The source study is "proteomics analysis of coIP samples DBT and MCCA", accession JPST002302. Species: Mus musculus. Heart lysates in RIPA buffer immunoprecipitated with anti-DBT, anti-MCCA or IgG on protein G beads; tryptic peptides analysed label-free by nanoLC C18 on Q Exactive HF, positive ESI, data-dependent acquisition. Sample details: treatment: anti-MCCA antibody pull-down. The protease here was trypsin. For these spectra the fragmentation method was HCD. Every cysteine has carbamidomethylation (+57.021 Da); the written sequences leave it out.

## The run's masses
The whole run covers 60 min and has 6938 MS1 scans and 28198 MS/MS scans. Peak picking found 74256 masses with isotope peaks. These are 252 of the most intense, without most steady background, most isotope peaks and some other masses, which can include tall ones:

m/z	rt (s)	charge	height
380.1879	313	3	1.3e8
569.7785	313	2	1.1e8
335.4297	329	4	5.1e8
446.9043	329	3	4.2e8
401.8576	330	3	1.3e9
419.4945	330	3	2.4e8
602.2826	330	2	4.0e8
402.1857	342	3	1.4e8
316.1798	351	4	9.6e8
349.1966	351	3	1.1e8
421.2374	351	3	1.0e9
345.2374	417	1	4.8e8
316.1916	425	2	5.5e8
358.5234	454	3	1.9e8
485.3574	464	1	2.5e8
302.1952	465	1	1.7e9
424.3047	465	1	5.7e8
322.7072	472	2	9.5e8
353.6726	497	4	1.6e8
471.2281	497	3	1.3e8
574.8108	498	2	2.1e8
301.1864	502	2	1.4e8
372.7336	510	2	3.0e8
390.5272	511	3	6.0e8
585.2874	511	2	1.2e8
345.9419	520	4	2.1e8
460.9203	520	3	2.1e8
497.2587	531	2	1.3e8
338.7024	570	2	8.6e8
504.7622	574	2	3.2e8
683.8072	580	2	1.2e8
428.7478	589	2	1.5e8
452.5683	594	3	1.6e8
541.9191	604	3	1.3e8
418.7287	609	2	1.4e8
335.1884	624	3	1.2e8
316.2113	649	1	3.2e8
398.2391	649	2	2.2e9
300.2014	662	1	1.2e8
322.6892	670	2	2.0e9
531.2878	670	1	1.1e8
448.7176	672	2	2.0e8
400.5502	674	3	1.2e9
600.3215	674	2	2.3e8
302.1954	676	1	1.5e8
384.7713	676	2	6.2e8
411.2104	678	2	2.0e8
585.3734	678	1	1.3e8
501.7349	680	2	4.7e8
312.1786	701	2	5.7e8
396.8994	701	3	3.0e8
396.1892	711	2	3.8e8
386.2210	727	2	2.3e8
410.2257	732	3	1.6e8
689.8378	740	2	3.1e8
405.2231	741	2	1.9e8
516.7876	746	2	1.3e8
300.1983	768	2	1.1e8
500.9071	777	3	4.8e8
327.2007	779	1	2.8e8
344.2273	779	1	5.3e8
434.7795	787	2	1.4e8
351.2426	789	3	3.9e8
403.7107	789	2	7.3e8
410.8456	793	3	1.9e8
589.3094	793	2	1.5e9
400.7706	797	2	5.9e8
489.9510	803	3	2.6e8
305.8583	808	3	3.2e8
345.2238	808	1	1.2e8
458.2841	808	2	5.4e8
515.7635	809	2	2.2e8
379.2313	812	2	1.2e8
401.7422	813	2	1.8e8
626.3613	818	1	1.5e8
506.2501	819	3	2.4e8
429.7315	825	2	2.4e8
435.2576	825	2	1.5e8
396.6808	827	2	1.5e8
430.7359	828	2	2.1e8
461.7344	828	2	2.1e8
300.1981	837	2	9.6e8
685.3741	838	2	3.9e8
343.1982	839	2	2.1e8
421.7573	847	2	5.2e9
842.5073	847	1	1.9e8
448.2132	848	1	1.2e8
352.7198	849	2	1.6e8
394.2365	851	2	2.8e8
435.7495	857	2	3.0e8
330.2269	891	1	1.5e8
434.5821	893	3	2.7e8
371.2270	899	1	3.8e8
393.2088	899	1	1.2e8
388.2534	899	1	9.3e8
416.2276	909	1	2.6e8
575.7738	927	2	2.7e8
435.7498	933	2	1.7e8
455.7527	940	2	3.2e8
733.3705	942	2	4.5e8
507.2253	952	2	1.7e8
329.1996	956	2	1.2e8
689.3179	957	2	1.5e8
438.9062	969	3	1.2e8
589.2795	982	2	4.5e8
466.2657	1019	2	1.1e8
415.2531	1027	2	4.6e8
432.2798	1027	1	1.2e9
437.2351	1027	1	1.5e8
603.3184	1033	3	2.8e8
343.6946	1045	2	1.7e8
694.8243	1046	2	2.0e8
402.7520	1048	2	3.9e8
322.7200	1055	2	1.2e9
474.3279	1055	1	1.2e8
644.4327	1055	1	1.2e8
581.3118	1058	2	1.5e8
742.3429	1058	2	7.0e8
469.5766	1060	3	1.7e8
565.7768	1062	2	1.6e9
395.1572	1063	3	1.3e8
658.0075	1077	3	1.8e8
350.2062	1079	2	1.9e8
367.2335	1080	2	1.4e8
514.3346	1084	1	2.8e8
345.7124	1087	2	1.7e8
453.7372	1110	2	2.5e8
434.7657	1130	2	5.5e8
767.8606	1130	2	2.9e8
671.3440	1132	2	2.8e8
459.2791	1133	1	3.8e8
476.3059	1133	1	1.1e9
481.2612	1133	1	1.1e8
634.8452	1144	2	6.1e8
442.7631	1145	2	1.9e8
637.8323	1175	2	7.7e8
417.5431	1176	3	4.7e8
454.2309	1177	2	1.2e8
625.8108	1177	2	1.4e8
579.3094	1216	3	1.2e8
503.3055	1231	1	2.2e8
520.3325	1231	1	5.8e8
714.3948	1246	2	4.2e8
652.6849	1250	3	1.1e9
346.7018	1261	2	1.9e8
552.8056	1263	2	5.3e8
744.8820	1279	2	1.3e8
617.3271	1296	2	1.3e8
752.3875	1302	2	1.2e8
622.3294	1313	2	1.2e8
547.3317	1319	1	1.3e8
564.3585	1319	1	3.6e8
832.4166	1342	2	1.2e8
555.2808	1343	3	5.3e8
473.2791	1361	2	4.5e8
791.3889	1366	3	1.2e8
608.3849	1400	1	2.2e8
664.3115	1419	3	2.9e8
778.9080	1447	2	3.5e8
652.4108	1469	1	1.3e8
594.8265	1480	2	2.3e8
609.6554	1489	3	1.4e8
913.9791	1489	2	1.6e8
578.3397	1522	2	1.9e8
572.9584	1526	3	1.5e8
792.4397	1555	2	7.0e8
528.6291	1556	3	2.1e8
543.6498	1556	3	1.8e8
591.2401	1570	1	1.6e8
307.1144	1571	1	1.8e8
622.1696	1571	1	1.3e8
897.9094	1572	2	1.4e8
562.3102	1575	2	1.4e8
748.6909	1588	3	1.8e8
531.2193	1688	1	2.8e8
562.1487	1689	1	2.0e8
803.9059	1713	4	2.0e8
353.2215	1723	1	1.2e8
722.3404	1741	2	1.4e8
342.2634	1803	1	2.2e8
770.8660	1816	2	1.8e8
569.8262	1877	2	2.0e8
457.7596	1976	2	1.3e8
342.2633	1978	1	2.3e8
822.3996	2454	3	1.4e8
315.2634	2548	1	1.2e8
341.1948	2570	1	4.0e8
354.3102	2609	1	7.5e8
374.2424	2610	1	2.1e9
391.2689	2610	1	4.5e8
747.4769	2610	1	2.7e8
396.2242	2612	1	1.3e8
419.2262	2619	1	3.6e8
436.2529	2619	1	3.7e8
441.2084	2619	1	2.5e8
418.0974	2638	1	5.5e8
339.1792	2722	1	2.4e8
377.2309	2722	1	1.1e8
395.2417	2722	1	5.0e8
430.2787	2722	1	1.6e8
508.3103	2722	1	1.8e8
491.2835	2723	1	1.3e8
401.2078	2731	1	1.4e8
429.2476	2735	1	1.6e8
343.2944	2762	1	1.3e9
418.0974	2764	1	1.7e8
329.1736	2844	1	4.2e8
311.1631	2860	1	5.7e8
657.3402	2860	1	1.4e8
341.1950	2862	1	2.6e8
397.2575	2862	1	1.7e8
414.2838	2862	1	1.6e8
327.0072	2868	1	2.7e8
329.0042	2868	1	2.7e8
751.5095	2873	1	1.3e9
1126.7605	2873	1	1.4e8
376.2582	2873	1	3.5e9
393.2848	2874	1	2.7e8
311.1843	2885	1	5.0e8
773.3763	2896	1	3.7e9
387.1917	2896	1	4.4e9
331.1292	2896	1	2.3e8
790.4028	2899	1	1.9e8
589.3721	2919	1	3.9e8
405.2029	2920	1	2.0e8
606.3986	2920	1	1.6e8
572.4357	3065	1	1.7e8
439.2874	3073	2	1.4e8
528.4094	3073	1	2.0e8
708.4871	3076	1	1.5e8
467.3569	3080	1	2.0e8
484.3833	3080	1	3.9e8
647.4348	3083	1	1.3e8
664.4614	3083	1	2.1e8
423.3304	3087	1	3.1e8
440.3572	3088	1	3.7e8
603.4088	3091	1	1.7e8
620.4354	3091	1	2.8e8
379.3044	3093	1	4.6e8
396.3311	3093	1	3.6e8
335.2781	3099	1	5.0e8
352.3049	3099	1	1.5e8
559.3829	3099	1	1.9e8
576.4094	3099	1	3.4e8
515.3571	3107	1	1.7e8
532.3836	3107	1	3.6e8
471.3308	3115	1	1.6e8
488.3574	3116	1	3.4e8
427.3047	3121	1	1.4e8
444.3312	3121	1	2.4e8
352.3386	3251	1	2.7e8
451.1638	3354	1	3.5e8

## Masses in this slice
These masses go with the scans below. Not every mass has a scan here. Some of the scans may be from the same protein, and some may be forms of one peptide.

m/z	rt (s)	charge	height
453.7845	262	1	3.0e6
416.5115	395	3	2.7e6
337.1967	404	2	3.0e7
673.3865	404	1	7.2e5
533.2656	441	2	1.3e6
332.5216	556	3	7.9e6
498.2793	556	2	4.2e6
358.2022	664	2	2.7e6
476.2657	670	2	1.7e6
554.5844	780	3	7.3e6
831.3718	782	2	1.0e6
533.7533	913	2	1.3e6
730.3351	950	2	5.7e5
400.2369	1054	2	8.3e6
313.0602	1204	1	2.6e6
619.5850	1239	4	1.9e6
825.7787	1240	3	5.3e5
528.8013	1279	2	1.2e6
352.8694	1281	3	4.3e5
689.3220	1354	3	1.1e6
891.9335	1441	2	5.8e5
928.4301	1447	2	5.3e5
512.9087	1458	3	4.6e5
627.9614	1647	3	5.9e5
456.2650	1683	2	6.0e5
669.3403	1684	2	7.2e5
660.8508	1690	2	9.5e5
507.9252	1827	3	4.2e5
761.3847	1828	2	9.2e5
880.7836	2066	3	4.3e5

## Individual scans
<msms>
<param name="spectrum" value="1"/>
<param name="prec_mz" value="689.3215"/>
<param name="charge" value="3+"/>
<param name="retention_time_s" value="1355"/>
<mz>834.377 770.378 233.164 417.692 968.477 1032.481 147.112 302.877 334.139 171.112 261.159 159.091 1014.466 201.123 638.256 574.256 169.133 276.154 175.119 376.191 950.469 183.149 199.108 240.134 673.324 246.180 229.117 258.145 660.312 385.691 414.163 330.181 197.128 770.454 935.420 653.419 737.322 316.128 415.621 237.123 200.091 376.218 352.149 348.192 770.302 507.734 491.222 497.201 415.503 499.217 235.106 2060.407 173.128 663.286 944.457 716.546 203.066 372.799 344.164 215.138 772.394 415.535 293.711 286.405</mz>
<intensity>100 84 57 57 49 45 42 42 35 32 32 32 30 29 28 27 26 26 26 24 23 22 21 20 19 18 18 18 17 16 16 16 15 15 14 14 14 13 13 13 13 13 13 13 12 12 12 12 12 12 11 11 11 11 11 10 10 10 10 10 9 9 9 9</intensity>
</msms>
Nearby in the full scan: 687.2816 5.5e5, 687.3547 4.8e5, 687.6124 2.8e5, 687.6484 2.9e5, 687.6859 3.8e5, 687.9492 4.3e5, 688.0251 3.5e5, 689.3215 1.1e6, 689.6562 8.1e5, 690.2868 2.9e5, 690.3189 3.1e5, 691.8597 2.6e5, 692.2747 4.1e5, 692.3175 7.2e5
Ranked matches:
* LFSYTYSTAPTPVM[Oxidation]DNSR 99%
Annotation: [(175.12, "y1"), (233.16, "a2"), (261.16, "b2"), (330.18, "b3-H2O"), (334.14, "int. SYT-H2O"), (344.16, "int. PVM[Oxidation]"), (348.19, "b3"), (352.15, "int. SYT"), (376.19, "y3"), (385.69, "y7-CH4SO++"), (417.69, "y7++"), (491.22, "y4"), (499.22, "int. FSYT"), (507.73, "y9-H2O++"), (574.26, "y5-CH4SO"), (638.26, "y5"), (673.32, "y6-CH4SO"), (737.32, "y6"), (770.38, "y7-CH4SO"), (834.38, "y7"), (935.42, "y8"), (968.48, "y9-CH4SO"), (1014.47, "y9-H2O"), (1032.48, "y9")]

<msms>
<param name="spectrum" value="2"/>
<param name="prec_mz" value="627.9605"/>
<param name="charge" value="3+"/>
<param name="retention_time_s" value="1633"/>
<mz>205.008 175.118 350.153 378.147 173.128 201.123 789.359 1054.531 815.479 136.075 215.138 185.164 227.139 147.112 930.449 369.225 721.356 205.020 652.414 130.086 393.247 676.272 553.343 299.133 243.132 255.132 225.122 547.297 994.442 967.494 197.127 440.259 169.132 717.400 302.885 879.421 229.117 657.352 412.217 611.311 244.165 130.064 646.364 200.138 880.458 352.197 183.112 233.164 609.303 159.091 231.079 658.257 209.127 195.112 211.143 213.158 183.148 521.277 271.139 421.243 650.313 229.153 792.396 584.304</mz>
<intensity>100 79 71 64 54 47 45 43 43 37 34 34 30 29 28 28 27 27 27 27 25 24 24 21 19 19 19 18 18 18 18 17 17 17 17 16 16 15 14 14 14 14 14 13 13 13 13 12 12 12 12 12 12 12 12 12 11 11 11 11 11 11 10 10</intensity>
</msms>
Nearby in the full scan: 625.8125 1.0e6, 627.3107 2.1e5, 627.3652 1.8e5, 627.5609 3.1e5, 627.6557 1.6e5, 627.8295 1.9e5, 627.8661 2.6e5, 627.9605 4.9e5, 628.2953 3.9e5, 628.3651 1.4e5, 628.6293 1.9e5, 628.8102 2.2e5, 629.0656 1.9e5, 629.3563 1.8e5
Ranked matches:
* [Acetyl]-MGFPSNIVDSAAENM[Oxidation]IK 90%
Annotation: [(130.09, "y1-NH3"), (147.11, "y1"), (231.08, "b2"), (299.13, "int. PSN"), (350.15, "a3"), (378.15, "b3"), (412.22, "int. PSNI"), (521.28, "y4"), (650.31, "y5"), (657.35, "y6-CH4SO"), (658.26, "b6-H2O"), (676.27, "b6"), (721.36, "y6"), (789.36, "b7"), (792.40, "y7"), (879.42, "y8"), (930.45, "y9-CH4SO"), (994.44, "y9")]

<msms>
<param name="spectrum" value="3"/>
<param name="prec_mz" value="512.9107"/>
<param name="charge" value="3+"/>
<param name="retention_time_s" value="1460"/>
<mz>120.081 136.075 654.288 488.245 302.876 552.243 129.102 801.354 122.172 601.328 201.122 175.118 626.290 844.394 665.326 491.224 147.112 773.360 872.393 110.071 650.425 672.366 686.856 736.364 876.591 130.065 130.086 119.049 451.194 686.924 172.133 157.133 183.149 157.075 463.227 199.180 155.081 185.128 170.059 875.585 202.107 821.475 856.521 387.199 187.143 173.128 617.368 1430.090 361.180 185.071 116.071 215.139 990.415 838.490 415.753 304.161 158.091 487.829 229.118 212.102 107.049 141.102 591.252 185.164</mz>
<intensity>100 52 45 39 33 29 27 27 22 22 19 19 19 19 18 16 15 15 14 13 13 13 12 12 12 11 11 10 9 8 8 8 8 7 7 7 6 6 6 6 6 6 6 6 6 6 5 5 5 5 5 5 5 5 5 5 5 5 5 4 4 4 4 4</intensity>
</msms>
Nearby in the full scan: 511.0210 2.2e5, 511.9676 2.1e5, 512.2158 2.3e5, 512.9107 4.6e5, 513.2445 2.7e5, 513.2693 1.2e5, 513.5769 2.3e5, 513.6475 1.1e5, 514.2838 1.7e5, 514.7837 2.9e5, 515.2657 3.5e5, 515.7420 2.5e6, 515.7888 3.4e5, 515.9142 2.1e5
Ranked matches:
* [Acetyl]-REYYFAITM[Oxidation]ER 75%
Annotation: [(120.08, "immonium F"), (136.08, "immonium Y"), (157.13, "int. AI-CO"), (158.09, "y1-NH3"), (175.12, "y1"), (185.13, "int. AI"), (187.14, "int. IT-CO"), (215.14, "int. IT"), (304.16, "y2"), (387.20, "y3-CH4SO"), (451.19, "y3"), (463.23, "a3"), (488.25, "y4-CH4SO"), (491.22, "b3"), (552.24, "y4"), (601.33, "y5-CH4SO"), (626.29, "a4"), (654.29, "b4"), (665.33, "y5"), (672.37, "y6-CH4SO"), (736.36, "y6"), (773.36, "a5"), (801.35, "b5"), (844.39, "a6"), (872.39, "b6")]

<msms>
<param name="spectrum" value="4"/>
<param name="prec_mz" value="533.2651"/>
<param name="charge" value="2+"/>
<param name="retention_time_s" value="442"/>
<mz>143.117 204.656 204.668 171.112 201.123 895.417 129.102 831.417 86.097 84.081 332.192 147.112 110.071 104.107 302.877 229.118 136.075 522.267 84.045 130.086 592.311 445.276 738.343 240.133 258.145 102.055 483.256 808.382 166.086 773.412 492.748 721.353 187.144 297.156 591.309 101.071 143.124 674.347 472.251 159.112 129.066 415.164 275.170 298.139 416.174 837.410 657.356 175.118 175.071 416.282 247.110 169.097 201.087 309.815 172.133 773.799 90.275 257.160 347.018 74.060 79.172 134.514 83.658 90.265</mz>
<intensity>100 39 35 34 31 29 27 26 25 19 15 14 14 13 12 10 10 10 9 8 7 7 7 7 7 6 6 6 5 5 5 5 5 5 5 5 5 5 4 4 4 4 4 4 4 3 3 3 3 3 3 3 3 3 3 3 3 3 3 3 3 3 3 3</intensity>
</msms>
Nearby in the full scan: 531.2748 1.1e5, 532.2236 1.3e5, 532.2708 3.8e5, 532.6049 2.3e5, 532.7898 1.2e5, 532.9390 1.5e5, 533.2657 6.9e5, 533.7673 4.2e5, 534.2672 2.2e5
Ranked matches:
* AVSSQ[Deamidated]M[Oxidation]IGQK 99%
Annotation: [(84.05, "immonium Q-NH3"), (84.08, "immonium K-NH3"), (86.10, "immonium L/I"), (101.07, "immonium Q"), (129.10, "y1-H2O"), (130.09, "y1-NH3"), (143.12, "a2"), (147.11, "y1"), (171.11, "b2"), (175.07, "int. SS"), (240.13, "b3-H2O"), (257.16, "y2-H2O"), (258.15, "b3"), (275.17, "y2"), (332.19, "y3"), (445.28, "y4"), (592.31, "y5"), (657.36, "y6-CH4SO"), (721.35, "y6"), (808.38, "y7"), (831.42, "y8-CH4SO"), (895.42, "y8")]

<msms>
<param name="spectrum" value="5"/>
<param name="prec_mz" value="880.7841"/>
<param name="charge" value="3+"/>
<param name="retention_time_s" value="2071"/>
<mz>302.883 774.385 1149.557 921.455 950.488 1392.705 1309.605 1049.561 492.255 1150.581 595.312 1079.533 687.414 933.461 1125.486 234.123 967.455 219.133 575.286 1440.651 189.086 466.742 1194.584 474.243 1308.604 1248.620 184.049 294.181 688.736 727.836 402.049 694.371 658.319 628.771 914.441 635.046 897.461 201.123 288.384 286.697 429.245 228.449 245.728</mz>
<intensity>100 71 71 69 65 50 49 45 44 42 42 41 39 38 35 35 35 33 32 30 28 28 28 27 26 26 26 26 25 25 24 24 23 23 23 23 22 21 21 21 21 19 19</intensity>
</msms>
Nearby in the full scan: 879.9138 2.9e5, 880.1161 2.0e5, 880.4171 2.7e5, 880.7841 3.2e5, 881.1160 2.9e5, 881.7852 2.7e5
Ranked matches:
* [Delta:H(2)C(2)]-LHGGTPANFLDVGGGATVQQVTEAFK 35%
Annotation: [(201.12, "int. TV"), (294.18, "y2"), (466.74, "y8-H2O++"), (474.24, "b5-H2O"), (492.26, "b5"), (575.29, "b11++"), (595.31, "y5"), (658.32, "int. PANFLD"), (694.37, "y6"), (774.39, "b8"), (921.46, "b9"), (933.46, "y8-NH3"), (950.49, "y8"), (1049.56, "y9"), (1149.56, "b11"), (1248.62, "b12"), (1392.71, "y14")]

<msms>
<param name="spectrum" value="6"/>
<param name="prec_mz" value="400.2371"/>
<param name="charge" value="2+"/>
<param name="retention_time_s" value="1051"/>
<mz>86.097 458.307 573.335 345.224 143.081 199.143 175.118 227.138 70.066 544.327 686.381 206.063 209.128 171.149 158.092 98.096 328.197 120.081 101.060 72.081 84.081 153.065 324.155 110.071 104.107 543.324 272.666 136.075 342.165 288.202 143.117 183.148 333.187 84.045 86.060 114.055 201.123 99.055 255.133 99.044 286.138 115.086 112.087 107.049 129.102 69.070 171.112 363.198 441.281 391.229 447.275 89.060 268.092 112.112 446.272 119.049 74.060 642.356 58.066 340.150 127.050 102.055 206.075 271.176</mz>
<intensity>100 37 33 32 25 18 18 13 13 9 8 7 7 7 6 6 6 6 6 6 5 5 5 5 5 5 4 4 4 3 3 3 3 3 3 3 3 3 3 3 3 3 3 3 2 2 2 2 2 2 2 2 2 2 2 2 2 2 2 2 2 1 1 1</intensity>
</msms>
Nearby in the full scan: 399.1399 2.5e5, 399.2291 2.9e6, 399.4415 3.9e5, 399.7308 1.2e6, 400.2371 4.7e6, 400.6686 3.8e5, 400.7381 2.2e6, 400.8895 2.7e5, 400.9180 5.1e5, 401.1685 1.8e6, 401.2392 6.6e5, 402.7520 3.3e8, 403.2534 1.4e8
Ranked matches:
* [Acetyl]-ALDLLGR 40%
* [Acetyl]-AIDLLGR 40%
* [Acetyl]-ALDLGLR 5%
Annotation, assuming the first: [(86.06, "a1"), (86.10, "immonium L/I"), (112.09, "immonium R-NH3"), (114.06, "b1"), (143.12, "int. LG-CO"), (158.09, "y1-NH3"), (171.11, "int. LG"), (175.12, "y1"), (199.14, "a2"), (209.13, "b2-H2O"), (227.14, "b2"), (324.16, "b3-H2O"), (328.20, "y3-NH3"), (342.17, "b3"), (345.22, "y3"), (391.23, "precursor-H2O++"), (441.28, "y4-NH3"), (458.31, "y4"), (573.34, "y5")]

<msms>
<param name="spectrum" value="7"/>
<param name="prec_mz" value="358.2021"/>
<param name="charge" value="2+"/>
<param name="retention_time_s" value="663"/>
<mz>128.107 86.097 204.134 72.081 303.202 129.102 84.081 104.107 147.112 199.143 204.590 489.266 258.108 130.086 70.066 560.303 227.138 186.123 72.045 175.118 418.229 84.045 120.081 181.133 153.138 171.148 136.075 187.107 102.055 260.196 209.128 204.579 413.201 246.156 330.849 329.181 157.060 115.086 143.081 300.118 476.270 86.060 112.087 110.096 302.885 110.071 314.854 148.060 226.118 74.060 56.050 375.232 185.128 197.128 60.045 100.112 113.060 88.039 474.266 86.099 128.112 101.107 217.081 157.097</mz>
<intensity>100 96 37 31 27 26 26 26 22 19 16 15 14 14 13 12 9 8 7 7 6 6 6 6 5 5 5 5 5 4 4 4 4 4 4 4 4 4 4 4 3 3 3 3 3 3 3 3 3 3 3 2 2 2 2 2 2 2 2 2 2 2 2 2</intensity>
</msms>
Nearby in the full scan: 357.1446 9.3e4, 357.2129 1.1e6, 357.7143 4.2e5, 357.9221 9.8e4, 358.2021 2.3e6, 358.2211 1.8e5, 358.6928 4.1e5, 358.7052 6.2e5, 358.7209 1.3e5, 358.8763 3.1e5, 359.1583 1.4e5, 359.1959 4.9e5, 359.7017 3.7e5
Ranked matches:
* [Acetyl]-LAADVGK 90%
Annotation: [(72.08, "immonium V"), (84.08, "immonium K-NH3"), (86.10, "immonium L/I"), (88.04, "immonium D"), (101.11, "immonium K"), (115.09, "int. AA-CO"), (128.11, "a1"), (129.10, "y1-H2O"), (130.09, "y1-NH3"), (143.08, "int. AA"), (147.11, "y1"), (157.10, "int. VG"), (186.12, "y2-H2O"), (187.11, "y2-NH3"), (199.14, "a2"), (204.13, "y2"), (209.13, "b2-H2O"), (227.14, "b2"), (258.11, "int. AAD"), (303.20, "y3"), (413.20, "b4"), (418.23, "y4"), (489.27, "y5"), (560.30, "y6")]

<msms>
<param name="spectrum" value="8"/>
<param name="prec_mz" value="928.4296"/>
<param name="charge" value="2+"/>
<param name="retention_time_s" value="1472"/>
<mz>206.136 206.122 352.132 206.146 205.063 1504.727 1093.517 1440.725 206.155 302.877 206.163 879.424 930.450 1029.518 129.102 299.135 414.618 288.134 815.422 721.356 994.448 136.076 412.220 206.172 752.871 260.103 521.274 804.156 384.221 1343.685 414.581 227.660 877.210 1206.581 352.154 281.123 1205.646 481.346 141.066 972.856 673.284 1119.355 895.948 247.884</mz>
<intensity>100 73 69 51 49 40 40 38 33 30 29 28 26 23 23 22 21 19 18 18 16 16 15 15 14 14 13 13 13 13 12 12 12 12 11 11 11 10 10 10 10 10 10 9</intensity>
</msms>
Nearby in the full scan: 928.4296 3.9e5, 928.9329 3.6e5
Against scan 2, the neutral mass is about 26.02 Da lighter. The peaks in common include scan 2's y4, y6, y8 and y9. Shifted by that mass: scan 2's b2 to 205.06, b3 to 352.13.
Ranked matches:
* M[Oxidation]GFPSNIVDSAAENM[Oxidation]IK 99%
Annotation: [(129.10, "y1-H2O"), (141.07, "b2-CH4SO"), (205.06, "b2"), (281.12, "int. PSN-H2O"), (288.13, "b3-CH4SO"), (299.14, "int. PSN"), (352.13, "b3"), (412.22, "int. PSNI"), (521.27, "y4"), (721.36, "y6"), (752.87, "y14++"), (815.42, "y8-CH4SO"), (879.42, "y8"), (930.45, "y9-CH4SO"), (994.45, "y9"), (1029.52, "y10-CH4SO"), (1093.52, "y10"), (1343.69, "y13-CH4SO"), (1440.73, "y14-CH4SO"), (1504.73, "y14")]

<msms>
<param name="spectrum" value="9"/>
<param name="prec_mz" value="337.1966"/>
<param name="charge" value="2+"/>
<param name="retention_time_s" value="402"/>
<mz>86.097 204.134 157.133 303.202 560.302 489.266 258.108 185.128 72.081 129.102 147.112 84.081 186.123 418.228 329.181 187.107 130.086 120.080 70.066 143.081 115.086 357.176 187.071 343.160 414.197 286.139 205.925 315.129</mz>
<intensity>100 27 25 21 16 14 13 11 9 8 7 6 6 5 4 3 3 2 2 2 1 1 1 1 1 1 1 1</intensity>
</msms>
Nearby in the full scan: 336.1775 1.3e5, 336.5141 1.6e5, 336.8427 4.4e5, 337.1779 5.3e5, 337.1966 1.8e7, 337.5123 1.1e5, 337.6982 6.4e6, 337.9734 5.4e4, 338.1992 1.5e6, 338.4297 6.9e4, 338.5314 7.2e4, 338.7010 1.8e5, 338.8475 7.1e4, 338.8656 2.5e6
Against scan 7, this peptide measures about 42.01 Da lighter. Recurring here: that scan's y1, y2, y3, y4, y5 and y6. Shifted by that mass: scan 7's b2 to 185.13.
Ranked matches:
* LAADVGK 99%
Annotation: [(72.08, "immonium V"), (84.08, "immonium K-NH3"), (86.10, "immonium L/I"), (115.09, "int. AA-CO"), (129.10, "y1-H2O"), (130.09, "y1-NH3"), (143.08, "int. AA"), (147.11, "y1"), (157.13, "a2"), (185.13, "b2"), (186.12, "y2-H2O"), (187.07, "int. AD"), (187.11, "y2-NH3"), (204.13, "y2"), (258.11, "int. AAD"), (286.14, "int. ADV"), (303.20, "y3"), (343.16, "int. ADVG"), (357.18, "int. AADV"), (418.23, "y4"), (489.27, "y5"), (560.30, "y6")]

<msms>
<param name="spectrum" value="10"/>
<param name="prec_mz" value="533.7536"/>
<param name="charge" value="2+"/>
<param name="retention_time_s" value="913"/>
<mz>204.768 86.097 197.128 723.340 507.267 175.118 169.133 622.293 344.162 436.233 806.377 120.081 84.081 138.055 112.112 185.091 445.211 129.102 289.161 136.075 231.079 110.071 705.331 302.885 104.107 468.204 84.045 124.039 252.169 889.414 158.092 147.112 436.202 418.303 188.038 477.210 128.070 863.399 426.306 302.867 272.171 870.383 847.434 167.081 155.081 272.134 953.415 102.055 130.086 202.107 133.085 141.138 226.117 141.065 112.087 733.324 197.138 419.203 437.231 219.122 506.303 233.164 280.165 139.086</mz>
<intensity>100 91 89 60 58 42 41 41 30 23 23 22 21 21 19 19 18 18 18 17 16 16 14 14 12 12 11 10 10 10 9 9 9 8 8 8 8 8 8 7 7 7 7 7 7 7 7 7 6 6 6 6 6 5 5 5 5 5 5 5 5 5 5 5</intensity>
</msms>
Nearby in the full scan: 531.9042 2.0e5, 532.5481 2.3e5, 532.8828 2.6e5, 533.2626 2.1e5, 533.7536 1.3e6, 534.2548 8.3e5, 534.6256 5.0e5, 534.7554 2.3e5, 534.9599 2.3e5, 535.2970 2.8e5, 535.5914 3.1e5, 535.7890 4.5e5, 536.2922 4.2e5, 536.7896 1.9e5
Ranked matches: no confident match

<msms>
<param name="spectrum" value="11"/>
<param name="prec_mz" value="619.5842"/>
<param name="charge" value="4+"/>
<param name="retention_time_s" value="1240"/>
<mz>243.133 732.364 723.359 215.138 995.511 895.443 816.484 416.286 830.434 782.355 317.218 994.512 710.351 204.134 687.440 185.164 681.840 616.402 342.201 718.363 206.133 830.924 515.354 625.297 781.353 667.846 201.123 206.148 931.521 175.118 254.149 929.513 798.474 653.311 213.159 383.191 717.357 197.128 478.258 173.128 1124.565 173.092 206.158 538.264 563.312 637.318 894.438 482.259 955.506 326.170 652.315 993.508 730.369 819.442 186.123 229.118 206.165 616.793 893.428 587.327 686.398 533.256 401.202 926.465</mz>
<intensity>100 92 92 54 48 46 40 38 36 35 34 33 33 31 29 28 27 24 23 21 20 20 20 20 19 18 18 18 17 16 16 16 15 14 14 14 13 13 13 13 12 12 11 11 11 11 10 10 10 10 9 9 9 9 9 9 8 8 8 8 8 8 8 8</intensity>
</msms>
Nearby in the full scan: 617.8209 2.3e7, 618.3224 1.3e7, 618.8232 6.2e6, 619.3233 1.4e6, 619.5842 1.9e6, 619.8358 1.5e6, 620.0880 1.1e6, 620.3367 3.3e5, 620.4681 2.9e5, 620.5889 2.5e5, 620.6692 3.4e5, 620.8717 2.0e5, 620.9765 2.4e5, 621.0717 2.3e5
Ranked matches:
* ATVEHQENRPSLTPVEATVVLGK 99%
Annotation: [(173.09, "b2"), (173.13, "int. TV-CO"), (185.16, "int. VL-CO"), (186.12, "y2-H2O"), (197.13, "int. PV"), (201.12, "int. TV"), (204.13, "y2"), (213.16, "int. VL"), (215.14, "int. LT"), (229.12, "int. VE"), (254.15, "b3-H2O"), (317.22, "y3"), (326.17, "int. PVE"), (383.19, "b4-H2O"), (401.20, "b4"), (416.29, "y4"), (515.35, "y5"), (533.26, "b9++"), (538.26, "b5"), (616.40, "y6"), (625.30, "b11++"), (681.84, "b12++"), (687.44, "y7"), (723.36, "b13-H2O++"), (732.36, "b13++"), (798.47, "y8-H2O"), (816.48, "y8")]

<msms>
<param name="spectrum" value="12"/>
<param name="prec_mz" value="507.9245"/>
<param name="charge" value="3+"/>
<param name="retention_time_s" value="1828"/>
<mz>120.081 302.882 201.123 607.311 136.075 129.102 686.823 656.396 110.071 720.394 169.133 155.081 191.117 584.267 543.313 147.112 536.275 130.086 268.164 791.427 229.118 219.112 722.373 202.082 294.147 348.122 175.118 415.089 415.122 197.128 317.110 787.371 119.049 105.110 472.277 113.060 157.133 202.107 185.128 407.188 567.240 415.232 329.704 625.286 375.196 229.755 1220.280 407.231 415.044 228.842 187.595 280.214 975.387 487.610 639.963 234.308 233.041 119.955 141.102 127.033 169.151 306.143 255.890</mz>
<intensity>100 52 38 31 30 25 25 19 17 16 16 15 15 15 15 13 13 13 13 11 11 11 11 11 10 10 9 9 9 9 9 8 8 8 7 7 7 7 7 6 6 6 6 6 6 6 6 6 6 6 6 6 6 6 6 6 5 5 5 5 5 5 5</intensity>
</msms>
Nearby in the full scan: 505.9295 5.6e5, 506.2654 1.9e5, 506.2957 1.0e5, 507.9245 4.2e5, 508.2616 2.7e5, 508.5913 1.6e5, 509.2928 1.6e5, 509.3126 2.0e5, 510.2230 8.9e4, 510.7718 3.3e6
Ranked matches:
* SNDPVAFALAEM[Oxidation]LK 99%
Annotation: [(120.08, "immonium F"), (129.10, "y1-H2O"), (130.09, "y1-NH3"), (147.11, "y1"), (202.08, "b2"), (268.16, "int. PVA"), (317.11, "b3"), (348.12, "int. AEM[Oxidation]"), (407.23, "y3"), (415.23, "int. PVAF"), (472.28, "y4-CH4SO"), (536.28, "y4"), (543.31, "y5-CH4SO"), (567.24, "b6-NH3"), (584.27, "b6"), (607.31, "y5"), (656.40, "y6-CH4SO"), (720.39, "y6"), (791.43, "y7")]

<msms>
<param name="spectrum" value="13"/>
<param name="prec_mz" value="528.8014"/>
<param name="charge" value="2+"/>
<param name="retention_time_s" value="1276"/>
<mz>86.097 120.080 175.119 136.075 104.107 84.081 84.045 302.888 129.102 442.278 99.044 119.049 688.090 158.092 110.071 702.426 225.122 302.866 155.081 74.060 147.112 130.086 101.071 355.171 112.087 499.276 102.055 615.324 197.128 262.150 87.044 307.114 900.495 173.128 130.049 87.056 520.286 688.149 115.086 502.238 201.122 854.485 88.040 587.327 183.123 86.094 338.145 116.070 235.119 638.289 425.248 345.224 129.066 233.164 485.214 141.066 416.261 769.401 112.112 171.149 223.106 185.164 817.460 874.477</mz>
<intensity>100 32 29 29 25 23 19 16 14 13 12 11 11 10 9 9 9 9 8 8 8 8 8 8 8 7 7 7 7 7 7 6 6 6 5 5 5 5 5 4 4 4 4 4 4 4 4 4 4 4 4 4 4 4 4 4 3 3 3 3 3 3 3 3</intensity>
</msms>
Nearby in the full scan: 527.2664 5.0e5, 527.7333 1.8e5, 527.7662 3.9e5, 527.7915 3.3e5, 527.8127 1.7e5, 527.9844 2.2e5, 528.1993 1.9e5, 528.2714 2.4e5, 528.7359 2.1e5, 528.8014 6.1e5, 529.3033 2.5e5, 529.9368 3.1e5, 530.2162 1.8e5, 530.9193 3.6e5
Ranked matches:
* [Delta:H(2)C(2)]-RGDFIPGLR 85%
Annotation: [(86.10, "immonium L/I"), (88.04, "immonium D"), (112.09, "immonium R-NH3"), (120.08, "immonium F"), (158.09, "y1-NH3"), (175.12, "y1"), (183.12, "b1"), (338.15, "b3-NH3"), (345.22, "y3"), (355.17, "b3"), (425.25, "y4-NH3"), (442.28, "y4"), (485.21, "b4-NH3"), (502.24, "b4"), (520.29, "precursor-NH3++"), (587.33, "a5"), (615.32, "b5"), (702.43, "y6"), (769.40, "b7"), (817.46, "y7"), (874.48, "y8")]

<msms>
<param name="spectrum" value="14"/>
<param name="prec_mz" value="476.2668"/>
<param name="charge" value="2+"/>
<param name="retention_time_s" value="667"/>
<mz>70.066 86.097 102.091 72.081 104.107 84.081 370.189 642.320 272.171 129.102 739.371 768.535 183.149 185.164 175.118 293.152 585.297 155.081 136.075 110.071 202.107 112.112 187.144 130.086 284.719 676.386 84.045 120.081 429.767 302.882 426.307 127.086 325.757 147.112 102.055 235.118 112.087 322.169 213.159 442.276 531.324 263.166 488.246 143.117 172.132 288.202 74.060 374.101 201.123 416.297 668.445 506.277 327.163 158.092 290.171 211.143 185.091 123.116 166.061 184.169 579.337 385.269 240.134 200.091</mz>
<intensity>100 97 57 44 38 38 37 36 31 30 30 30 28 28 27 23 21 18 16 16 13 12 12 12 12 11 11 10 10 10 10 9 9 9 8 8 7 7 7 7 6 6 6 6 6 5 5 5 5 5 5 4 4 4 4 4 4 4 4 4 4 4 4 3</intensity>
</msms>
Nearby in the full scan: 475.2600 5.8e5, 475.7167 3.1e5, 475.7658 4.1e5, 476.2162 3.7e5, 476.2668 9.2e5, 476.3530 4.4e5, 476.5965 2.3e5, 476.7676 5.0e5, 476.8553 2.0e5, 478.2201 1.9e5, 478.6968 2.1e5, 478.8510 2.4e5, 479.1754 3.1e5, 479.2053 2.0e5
Ranked matches:
* VLPGPSQ[Deamidated]PR 98%
Annotation: [(70.07, "immonium P"), (72.08, "immonium V"), (86.10, "immonium L/I"), (112.09, "immonium R-NH3"), (127.09, "int. PG-CO"), (155.08, "int. PG"), (158.09, "y1-NH3"), (175.12, "y1"), (183.15, "int. LP-CO"), (185.09, "int. PS"), (185.16, "a2"), (211.14, "int. LP"), (213.16, "b2"), (272.17, "y2"), (293.15, "y5++"), (370.19, "y7++"), (488.25, "y4"), (585.30, "y5"), (642.32, "y6"), (739.37, "y7")]

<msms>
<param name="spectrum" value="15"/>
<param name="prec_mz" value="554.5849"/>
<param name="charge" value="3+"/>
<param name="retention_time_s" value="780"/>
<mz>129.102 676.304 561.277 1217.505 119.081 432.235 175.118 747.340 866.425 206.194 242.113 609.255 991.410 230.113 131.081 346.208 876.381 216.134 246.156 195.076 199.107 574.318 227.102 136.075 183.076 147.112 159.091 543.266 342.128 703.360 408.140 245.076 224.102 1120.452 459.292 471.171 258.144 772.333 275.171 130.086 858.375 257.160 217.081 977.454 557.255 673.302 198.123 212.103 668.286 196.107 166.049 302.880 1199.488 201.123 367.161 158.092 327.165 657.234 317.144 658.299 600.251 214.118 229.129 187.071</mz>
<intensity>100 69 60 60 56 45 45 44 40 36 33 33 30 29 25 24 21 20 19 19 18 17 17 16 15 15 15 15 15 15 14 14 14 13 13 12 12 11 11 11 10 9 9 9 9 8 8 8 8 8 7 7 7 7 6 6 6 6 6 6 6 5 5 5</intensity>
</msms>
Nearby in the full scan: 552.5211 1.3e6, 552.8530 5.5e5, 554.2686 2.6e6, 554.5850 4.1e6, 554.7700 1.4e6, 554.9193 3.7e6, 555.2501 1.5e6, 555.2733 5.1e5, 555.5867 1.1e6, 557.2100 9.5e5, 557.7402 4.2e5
Ranked matches:
* TQSKPEDEADEWAR 99%
Annotation: [(158.09, "y1-NH3"), (159.09, "immonium W"), (175.12, "y1"), (187.07, "int. AD"), (198.12, "int. SK-H2O"), (199.11, "int. PE-CO"), (212.10, "b2-H2O"), (214.12, "b4-H2O++"), (216.13, "int. SK"), (217.08, "int. ED-CO"), (227.10, "int. PE"), (229.13, "y2-NH3"), (230.11, "b2"), (245.08, "int. ED"), (246.16, "y2"), (317.14, "b3"), (327.17, "b6-H2O++"), (342.13, "int. PED"), (432.24, "y3"), (471.17, "int. PEDE"), (543.27, "y4-H2O"), (561.28, "y4"), (600.25, "y10-H2O++"), (609.26, "y10++"), (657.23, "int. PEDEAD"), (658.30, "y5-H2O"), (673.30, "y11++"), (676.30, "y5"), (747.34, "y6"), (772.33, "y13-NH3++"), (858.38, "y7-H2O"), (876.38, "y7"), (991.41, "y8"), (1120.45, "y9"), (1199.49, "y10-H2O"), (1217.51, "y10")]

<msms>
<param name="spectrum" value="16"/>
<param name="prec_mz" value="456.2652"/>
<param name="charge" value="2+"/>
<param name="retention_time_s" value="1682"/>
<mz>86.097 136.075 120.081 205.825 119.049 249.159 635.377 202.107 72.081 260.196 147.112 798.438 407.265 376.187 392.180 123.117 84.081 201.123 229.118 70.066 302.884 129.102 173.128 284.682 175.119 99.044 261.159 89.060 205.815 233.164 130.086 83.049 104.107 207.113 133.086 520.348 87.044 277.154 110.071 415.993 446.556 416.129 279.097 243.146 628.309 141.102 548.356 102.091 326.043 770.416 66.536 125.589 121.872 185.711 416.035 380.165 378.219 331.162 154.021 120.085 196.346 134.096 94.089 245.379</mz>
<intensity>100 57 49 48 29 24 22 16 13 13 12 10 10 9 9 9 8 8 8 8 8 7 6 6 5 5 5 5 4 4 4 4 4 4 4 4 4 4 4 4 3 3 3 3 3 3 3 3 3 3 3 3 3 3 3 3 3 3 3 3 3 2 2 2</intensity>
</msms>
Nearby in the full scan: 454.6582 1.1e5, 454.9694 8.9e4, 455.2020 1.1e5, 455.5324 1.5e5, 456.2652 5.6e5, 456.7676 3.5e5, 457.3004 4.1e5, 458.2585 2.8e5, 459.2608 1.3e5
Ranked matches:
* LYN[Deamidated]LFLK 99%
Annotation: [(84.08, "immonium K-NH3"), (86.10, "immonium L/I"), (120.08, "immonium F"), (129.10, "y1-H2O"), (130.09, "y1-NH3"), (136.08, "immonium Y"), (147.11, "y1"), (201.12, "int. N[Deamidated]L-CO"), (229.12, "int. N[Deamidated]L"), (233.16, "int. LF-CO"), (249.16, "a2"), (260.20, "y2"), (261.16, "int. LF"), (277.15, "b2"), (279.10, "int. YN[Deamidated]"), (376.19, "int. N[Deamidated]LF"), (392.18, "b3"), (407.27, "y3"), (520.35, "y4"), (635.38, "y5"), (798.44, "y6")]

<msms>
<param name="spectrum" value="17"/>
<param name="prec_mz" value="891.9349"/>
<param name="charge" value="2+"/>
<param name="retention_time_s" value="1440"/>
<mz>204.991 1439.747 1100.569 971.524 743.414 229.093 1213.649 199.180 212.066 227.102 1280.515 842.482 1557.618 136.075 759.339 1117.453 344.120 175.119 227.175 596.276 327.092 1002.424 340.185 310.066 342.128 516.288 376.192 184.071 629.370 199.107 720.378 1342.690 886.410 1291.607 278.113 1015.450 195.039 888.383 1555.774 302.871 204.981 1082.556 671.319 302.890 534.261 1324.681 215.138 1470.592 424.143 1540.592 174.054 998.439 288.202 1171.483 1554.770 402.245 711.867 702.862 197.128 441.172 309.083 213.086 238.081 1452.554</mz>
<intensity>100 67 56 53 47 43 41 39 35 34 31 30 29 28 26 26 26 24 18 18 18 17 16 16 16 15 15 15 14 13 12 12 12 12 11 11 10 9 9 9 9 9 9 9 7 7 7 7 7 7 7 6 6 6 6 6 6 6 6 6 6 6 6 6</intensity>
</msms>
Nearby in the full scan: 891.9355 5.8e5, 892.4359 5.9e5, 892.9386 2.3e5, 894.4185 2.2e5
Ranked matches:
* NNDPELEEVNLNNIR 99%
Annotation: [(175.12, "y1"), (199.11, "int. PE-CO"), (212.07, "b2-NH3"), (213.09, "int. DP"), (227.10, "int. PE"), (229.09, "b2"), (288.20, "y2"), (327.09, "b3-NH3"), (340.19, "int. PEL"), (342.13, "int. DPE"), (344.12, "b3"), (402.25, "y3"), (424.14, "b4-NH3"), (441.17, "b4"), (516.29, "y4"), (629.37, "y5"), (711.87, "y12-NH3++"), (720.38, "y12++"), (743.41, "y6"), (842.48, "y7"), (971.52, "y8"), (1082.56, "y9-H2O"), (1100.57, "y9"), (1213.65, "y10"), (1324.68, "y11-H2O"), (1342.69, "y11"), (1439.75, "y12"), (1554.77, "y13"), (1555.77, "y13 isotope")]

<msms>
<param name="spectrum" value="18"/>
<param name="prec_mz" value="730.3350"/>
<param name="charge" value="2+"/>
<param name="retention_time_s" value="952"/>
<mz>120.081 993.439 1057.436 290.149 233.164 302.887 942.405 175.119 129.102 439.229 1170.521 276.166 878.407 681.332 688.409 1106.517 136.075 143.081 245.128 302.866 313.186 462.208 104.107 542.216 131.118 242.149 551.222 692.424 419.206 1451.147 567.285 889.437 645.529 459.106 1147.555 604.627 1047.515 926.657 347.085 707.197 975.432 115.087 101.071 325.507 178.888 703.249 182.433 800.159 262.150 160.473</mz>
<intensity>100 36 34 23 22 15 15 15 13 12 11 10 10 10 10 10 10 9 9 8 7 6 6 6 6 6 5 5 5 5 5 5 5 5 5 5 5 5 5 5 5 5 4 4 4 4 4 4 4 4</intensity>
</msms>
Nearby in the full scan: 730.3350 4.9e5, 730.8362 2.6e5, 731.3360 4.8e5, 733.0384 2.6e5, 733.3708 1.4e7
Ranked matches:
* AAFIDNM[Oxidation]NQYTR 99%
Annotation: [(101.07, "immonium Q"), (115.09, "a2"), (120.08, "immonium F"), (136.08, "immonium Y"), (143.08, "b2"), (175.12, "y1"), (276.17, "y2"), (290.15, "b3"), (439.23, "y3"), (567.29, "y4"), (681.33, "y5"), (878.41, "y7-CH4SO"), (942.41, "y7"), (993.44, "y8-CH4SO"), (1057.44, "y8"), (1106.52, "y9-CH4SO"), (1170.52, "y9")]

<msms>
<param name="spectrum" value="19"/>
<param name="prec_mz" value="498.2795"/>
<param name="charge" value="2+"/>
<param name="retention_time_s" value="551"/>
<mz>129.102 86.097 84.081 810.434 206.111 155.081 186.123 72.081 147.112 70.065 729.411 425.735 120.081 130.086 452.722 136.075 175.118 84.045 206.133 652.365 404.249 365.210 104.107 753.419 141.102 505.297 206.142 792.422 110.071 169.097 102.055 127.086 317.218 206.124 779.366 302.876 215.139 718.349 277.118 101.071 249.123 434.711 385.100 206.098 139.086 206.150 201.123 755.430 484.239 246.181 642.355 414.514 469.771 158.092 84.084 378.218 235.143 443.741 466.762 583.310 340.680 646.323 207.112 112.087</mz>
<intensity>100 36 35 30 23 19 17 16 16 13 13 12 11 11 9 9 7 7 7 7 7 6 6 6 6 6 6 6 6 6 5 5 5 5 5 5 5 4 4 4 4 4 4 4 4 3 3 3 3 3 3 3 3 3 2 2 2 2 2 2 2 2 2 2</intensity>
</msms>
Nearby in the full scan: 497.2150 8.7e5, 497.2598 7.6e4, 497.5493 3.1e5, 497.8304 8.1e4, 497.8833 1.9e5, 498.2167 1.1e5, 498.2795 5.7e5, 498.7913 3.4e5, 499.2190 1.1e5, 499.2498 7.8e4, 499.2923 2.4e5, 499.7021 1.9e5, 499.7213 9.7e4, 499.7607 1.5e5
Ranked matches:
* GKGTFTSGLK 99%
Annotation: [(84.08, "immonium K-NH3"), (86.10, "immonium L/I"), (120.08, "immonium F"), (129.10, "y1-H2O"), (130.09, "y1-NH3"), (147.11, "y1"), (169.10, "b2-NH3"), (186.12, "b2"), (317.22, "y3"), (404.25, "y4"), (469.77, "y9++"), (505.30, "y5"), (652.37, "y6"), (718.35, "b8-H2O"), (753.42, "y7"), (792.42, "y8-H2O"), (810.43, "y8")]

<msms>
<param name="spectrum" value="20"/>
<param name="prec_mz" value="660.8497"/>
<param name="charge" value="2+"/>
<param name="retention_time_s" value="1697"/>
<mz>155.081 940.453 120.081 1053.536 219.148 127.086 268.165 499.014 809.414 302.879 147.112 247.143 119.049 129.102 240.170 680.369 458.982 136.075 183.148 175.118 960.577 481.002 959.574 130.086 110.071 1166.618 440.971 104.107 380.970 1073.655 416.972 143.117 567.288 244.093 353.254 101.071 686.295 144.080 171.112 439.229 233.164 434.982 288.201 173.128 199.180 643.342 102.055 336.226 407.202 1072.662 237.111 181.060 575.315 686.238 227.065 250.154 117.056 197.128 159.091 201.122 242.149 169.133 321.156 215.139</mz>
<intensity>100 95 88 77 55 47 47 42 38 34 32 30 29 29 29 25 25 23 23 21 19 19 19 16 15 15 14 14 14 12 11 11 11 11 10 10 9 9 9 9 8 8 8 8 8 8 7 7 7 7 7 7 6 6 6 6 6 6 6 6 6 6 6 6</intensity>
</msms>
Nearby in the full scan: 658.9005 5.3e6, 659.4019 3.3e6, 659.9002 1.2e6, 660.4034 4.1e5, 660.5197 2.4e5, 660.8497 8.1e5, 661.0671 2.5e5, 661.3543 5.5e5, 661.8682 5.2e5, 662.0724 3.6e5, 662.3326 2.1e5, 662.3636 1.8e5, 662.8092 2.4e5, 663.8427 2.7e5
Ranked matches:
* GPILMELQTYR 99%
Annotation: [(101.07, "immonium Q"), (102.06, "immonium E"), (127.09, "a2"), (136.08, "immonium Y"), (155.08, "b2"), (175.12, "y1"), (240.17, "a3"), (242.15, "int. LQ"), (250.15, "b3-H2O"), (268.17, "b3"), (321.16, "y2-NH3"), (439.23, "y3"), (567.29, "y4"), (680.37, "y5"), (809.41, "y6"), (940.45, "y7"), (1053.54, "y8"), (1166.62, "y9")]

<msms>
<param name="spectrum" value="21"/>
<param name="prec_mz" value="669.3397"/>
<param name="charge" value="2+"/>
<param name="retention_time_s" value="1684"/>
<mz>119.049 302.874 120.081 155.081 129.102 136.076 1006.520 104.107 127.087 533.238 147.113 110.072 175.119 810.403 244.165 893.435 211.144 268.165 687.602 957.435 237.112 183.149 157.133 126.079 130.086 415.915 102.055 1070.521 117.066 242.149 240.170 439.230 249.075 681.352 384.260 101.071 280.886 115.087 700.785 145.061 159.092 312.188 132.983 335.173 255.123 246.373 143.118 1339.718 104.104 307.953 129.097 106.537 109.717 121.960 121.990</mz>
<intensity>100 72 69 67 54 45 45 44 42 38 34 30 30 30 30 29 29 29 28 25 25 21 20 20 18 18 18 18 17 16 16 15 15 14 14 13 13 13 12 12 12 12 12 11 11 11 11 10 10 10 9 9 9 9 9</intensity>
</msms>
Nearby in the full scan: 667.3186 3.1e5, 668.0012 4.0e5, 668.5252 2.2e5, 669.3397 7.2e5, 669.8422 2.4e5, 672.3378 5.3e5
Against scan 20, the neutral mass is about 16.98 Da heavier. Recurring here: that scan's b2, b3, y1 and y3. Moved by the same mass: that scan's y7 to 957.44, y8 to 1070.52.
Ranked matches:
* GPILM[Oxidation]ELQ[Deamidated]TYR 98%
Annotation: [(102.06, "immonium E"), (127.09, "a2"), (136.08, "immonium Y"), (155.08, "b2"), (175.12, "y1"), (240.17, "a3"), (268.17, "b3"), (439.23, "y3"), (681.35, "y5"), (810.40, "y6"), (893.44, "y7-CH4SO"), (957.44, "y7"), (1006.52, "y8-CH4SO"), (1070.52, "y8")]

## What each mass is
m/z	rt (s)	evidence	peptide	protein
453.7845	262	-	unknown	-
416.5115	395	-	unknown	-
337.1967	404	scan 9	LAADVGK	Slc25a4 (or a close relative)
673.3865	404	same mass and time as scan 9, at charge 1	LAADVGK	Slc25a4 (or a close relative)
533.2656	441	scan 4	AVSSQ[Deamidated]M[Oxidation]IGQK	Sucla2
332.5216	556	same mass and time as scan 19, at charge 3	GKGTFTSGLK	Sucla2
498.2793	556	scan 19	GKGTFTSGLK	Sucla2
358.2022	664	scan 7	[Acetyl]-LAADVGK	Slc25a4 (or a close relative)
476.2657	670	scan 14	VLPGPSQ[Deamidated]PR	Ldb3
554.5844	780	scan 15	TQSKPEDEADEWAR	Ldb3
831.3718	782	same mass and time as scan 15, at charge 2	TQSKPEDEADEWAR	Ldb3
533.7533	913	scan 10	unknown	-
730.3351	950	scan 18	AAFIDNM[Oxidation]NQYTR	Kyat3
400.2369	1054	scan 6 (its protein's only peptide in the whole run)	[Acetyl]-ALDLLGR (only a guess)	Mapk11 (or a close relative), if the peptide is right (rests on one peptide)
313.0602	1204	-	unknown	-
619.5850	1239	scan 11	ATVEHQENRPSLTPVEATVVLGK	Pdk4
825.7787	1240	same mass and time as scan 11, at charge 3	ATVEHQENRPSLTPVEATVVLGK	Pdk4
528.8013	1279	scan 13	[Delta:H(2)C(2)]-RGDFIPGLR	Pdha1
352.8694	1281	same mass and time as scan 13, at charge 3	[Delta:H(2)C(2)]-RGDFIPGLR	Pdha1
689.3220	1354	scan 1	LFSYTYSTAPTPVM[Oxidation]DNSR	Pdk4
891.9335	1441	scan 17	NNDPELEEVNLNNIR	Tmod1
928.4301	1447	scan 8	M[Oxidation]GFPSNIVDSAAENM[Oxidation]IK	Sucla2
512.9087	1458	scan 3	[Acetyl]-REYYFAITM[Oxidation]ER (uncertain)	Sucla2, if the peptide is right
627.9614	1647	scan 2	[Acetyl]-MGFPSNIVDSAAENM[Oxidation]IK	Sucla2
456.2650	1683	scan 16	LYN[Deamidated]LFLK	Sucla2
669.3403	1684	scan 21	GPILM[Oxidation]ELQ[Deamidated]TYR	Pdha1
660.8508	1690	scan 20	GPILMELQTYR	Pdha1
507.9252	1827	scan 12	SNDPVAFALAEM[Oxidation]LK	Tmod1
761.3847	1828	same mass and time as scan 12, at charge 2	SNDPVAFALAEM[Oxidation]LK	Tmod1
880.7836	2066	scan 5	[Delta:H(2)C(2)]-LHGGTPANFLDVGGGATVQQVTEAFK (only a guess)	Sucla2, if the peptide is right

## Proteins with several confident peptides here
- Scans 1 and 11: 2 peptides of [Pyruvate dehydrogenase (acetyl-transferring)] kinase isozyme 4, mitochondrial (Pdk4, O70571). These scans cover residues 262-284 and 306-323 of its 412 residues.
- Scans 2, 4, 8, 16 and 19: 4 peptides of Succinate--CoA ligase [ADP-forming] subunit beta, mitochondrial (Sucla2, Q9Z2I9). These scans cover residues 107-116, 130-139 and 226-249 of its 463 residues. Scans 3 and 5 may belong here too.
- Scans 12 and 17: 2 peptides of Tropomodulin-1 (Tmod1, P49813). These scans cover residues 192-206 and 236-249 of its 359 residues.
- Scans 13, 20 and 21: 2 peptides of Pyruvate dehydrogenase E1 component subunit alpha, somatic form, mitochondrial (Pdha1, P35486). These scans cover residues 245-253 and 278-288 of its 390 residues.
- Scans 14 and 15: 2 peptides of LIM domain-binding protein 3 (Ldb3, Q9JKS4). These scans cover residues 182-190 and 249-262 of its 723 residues.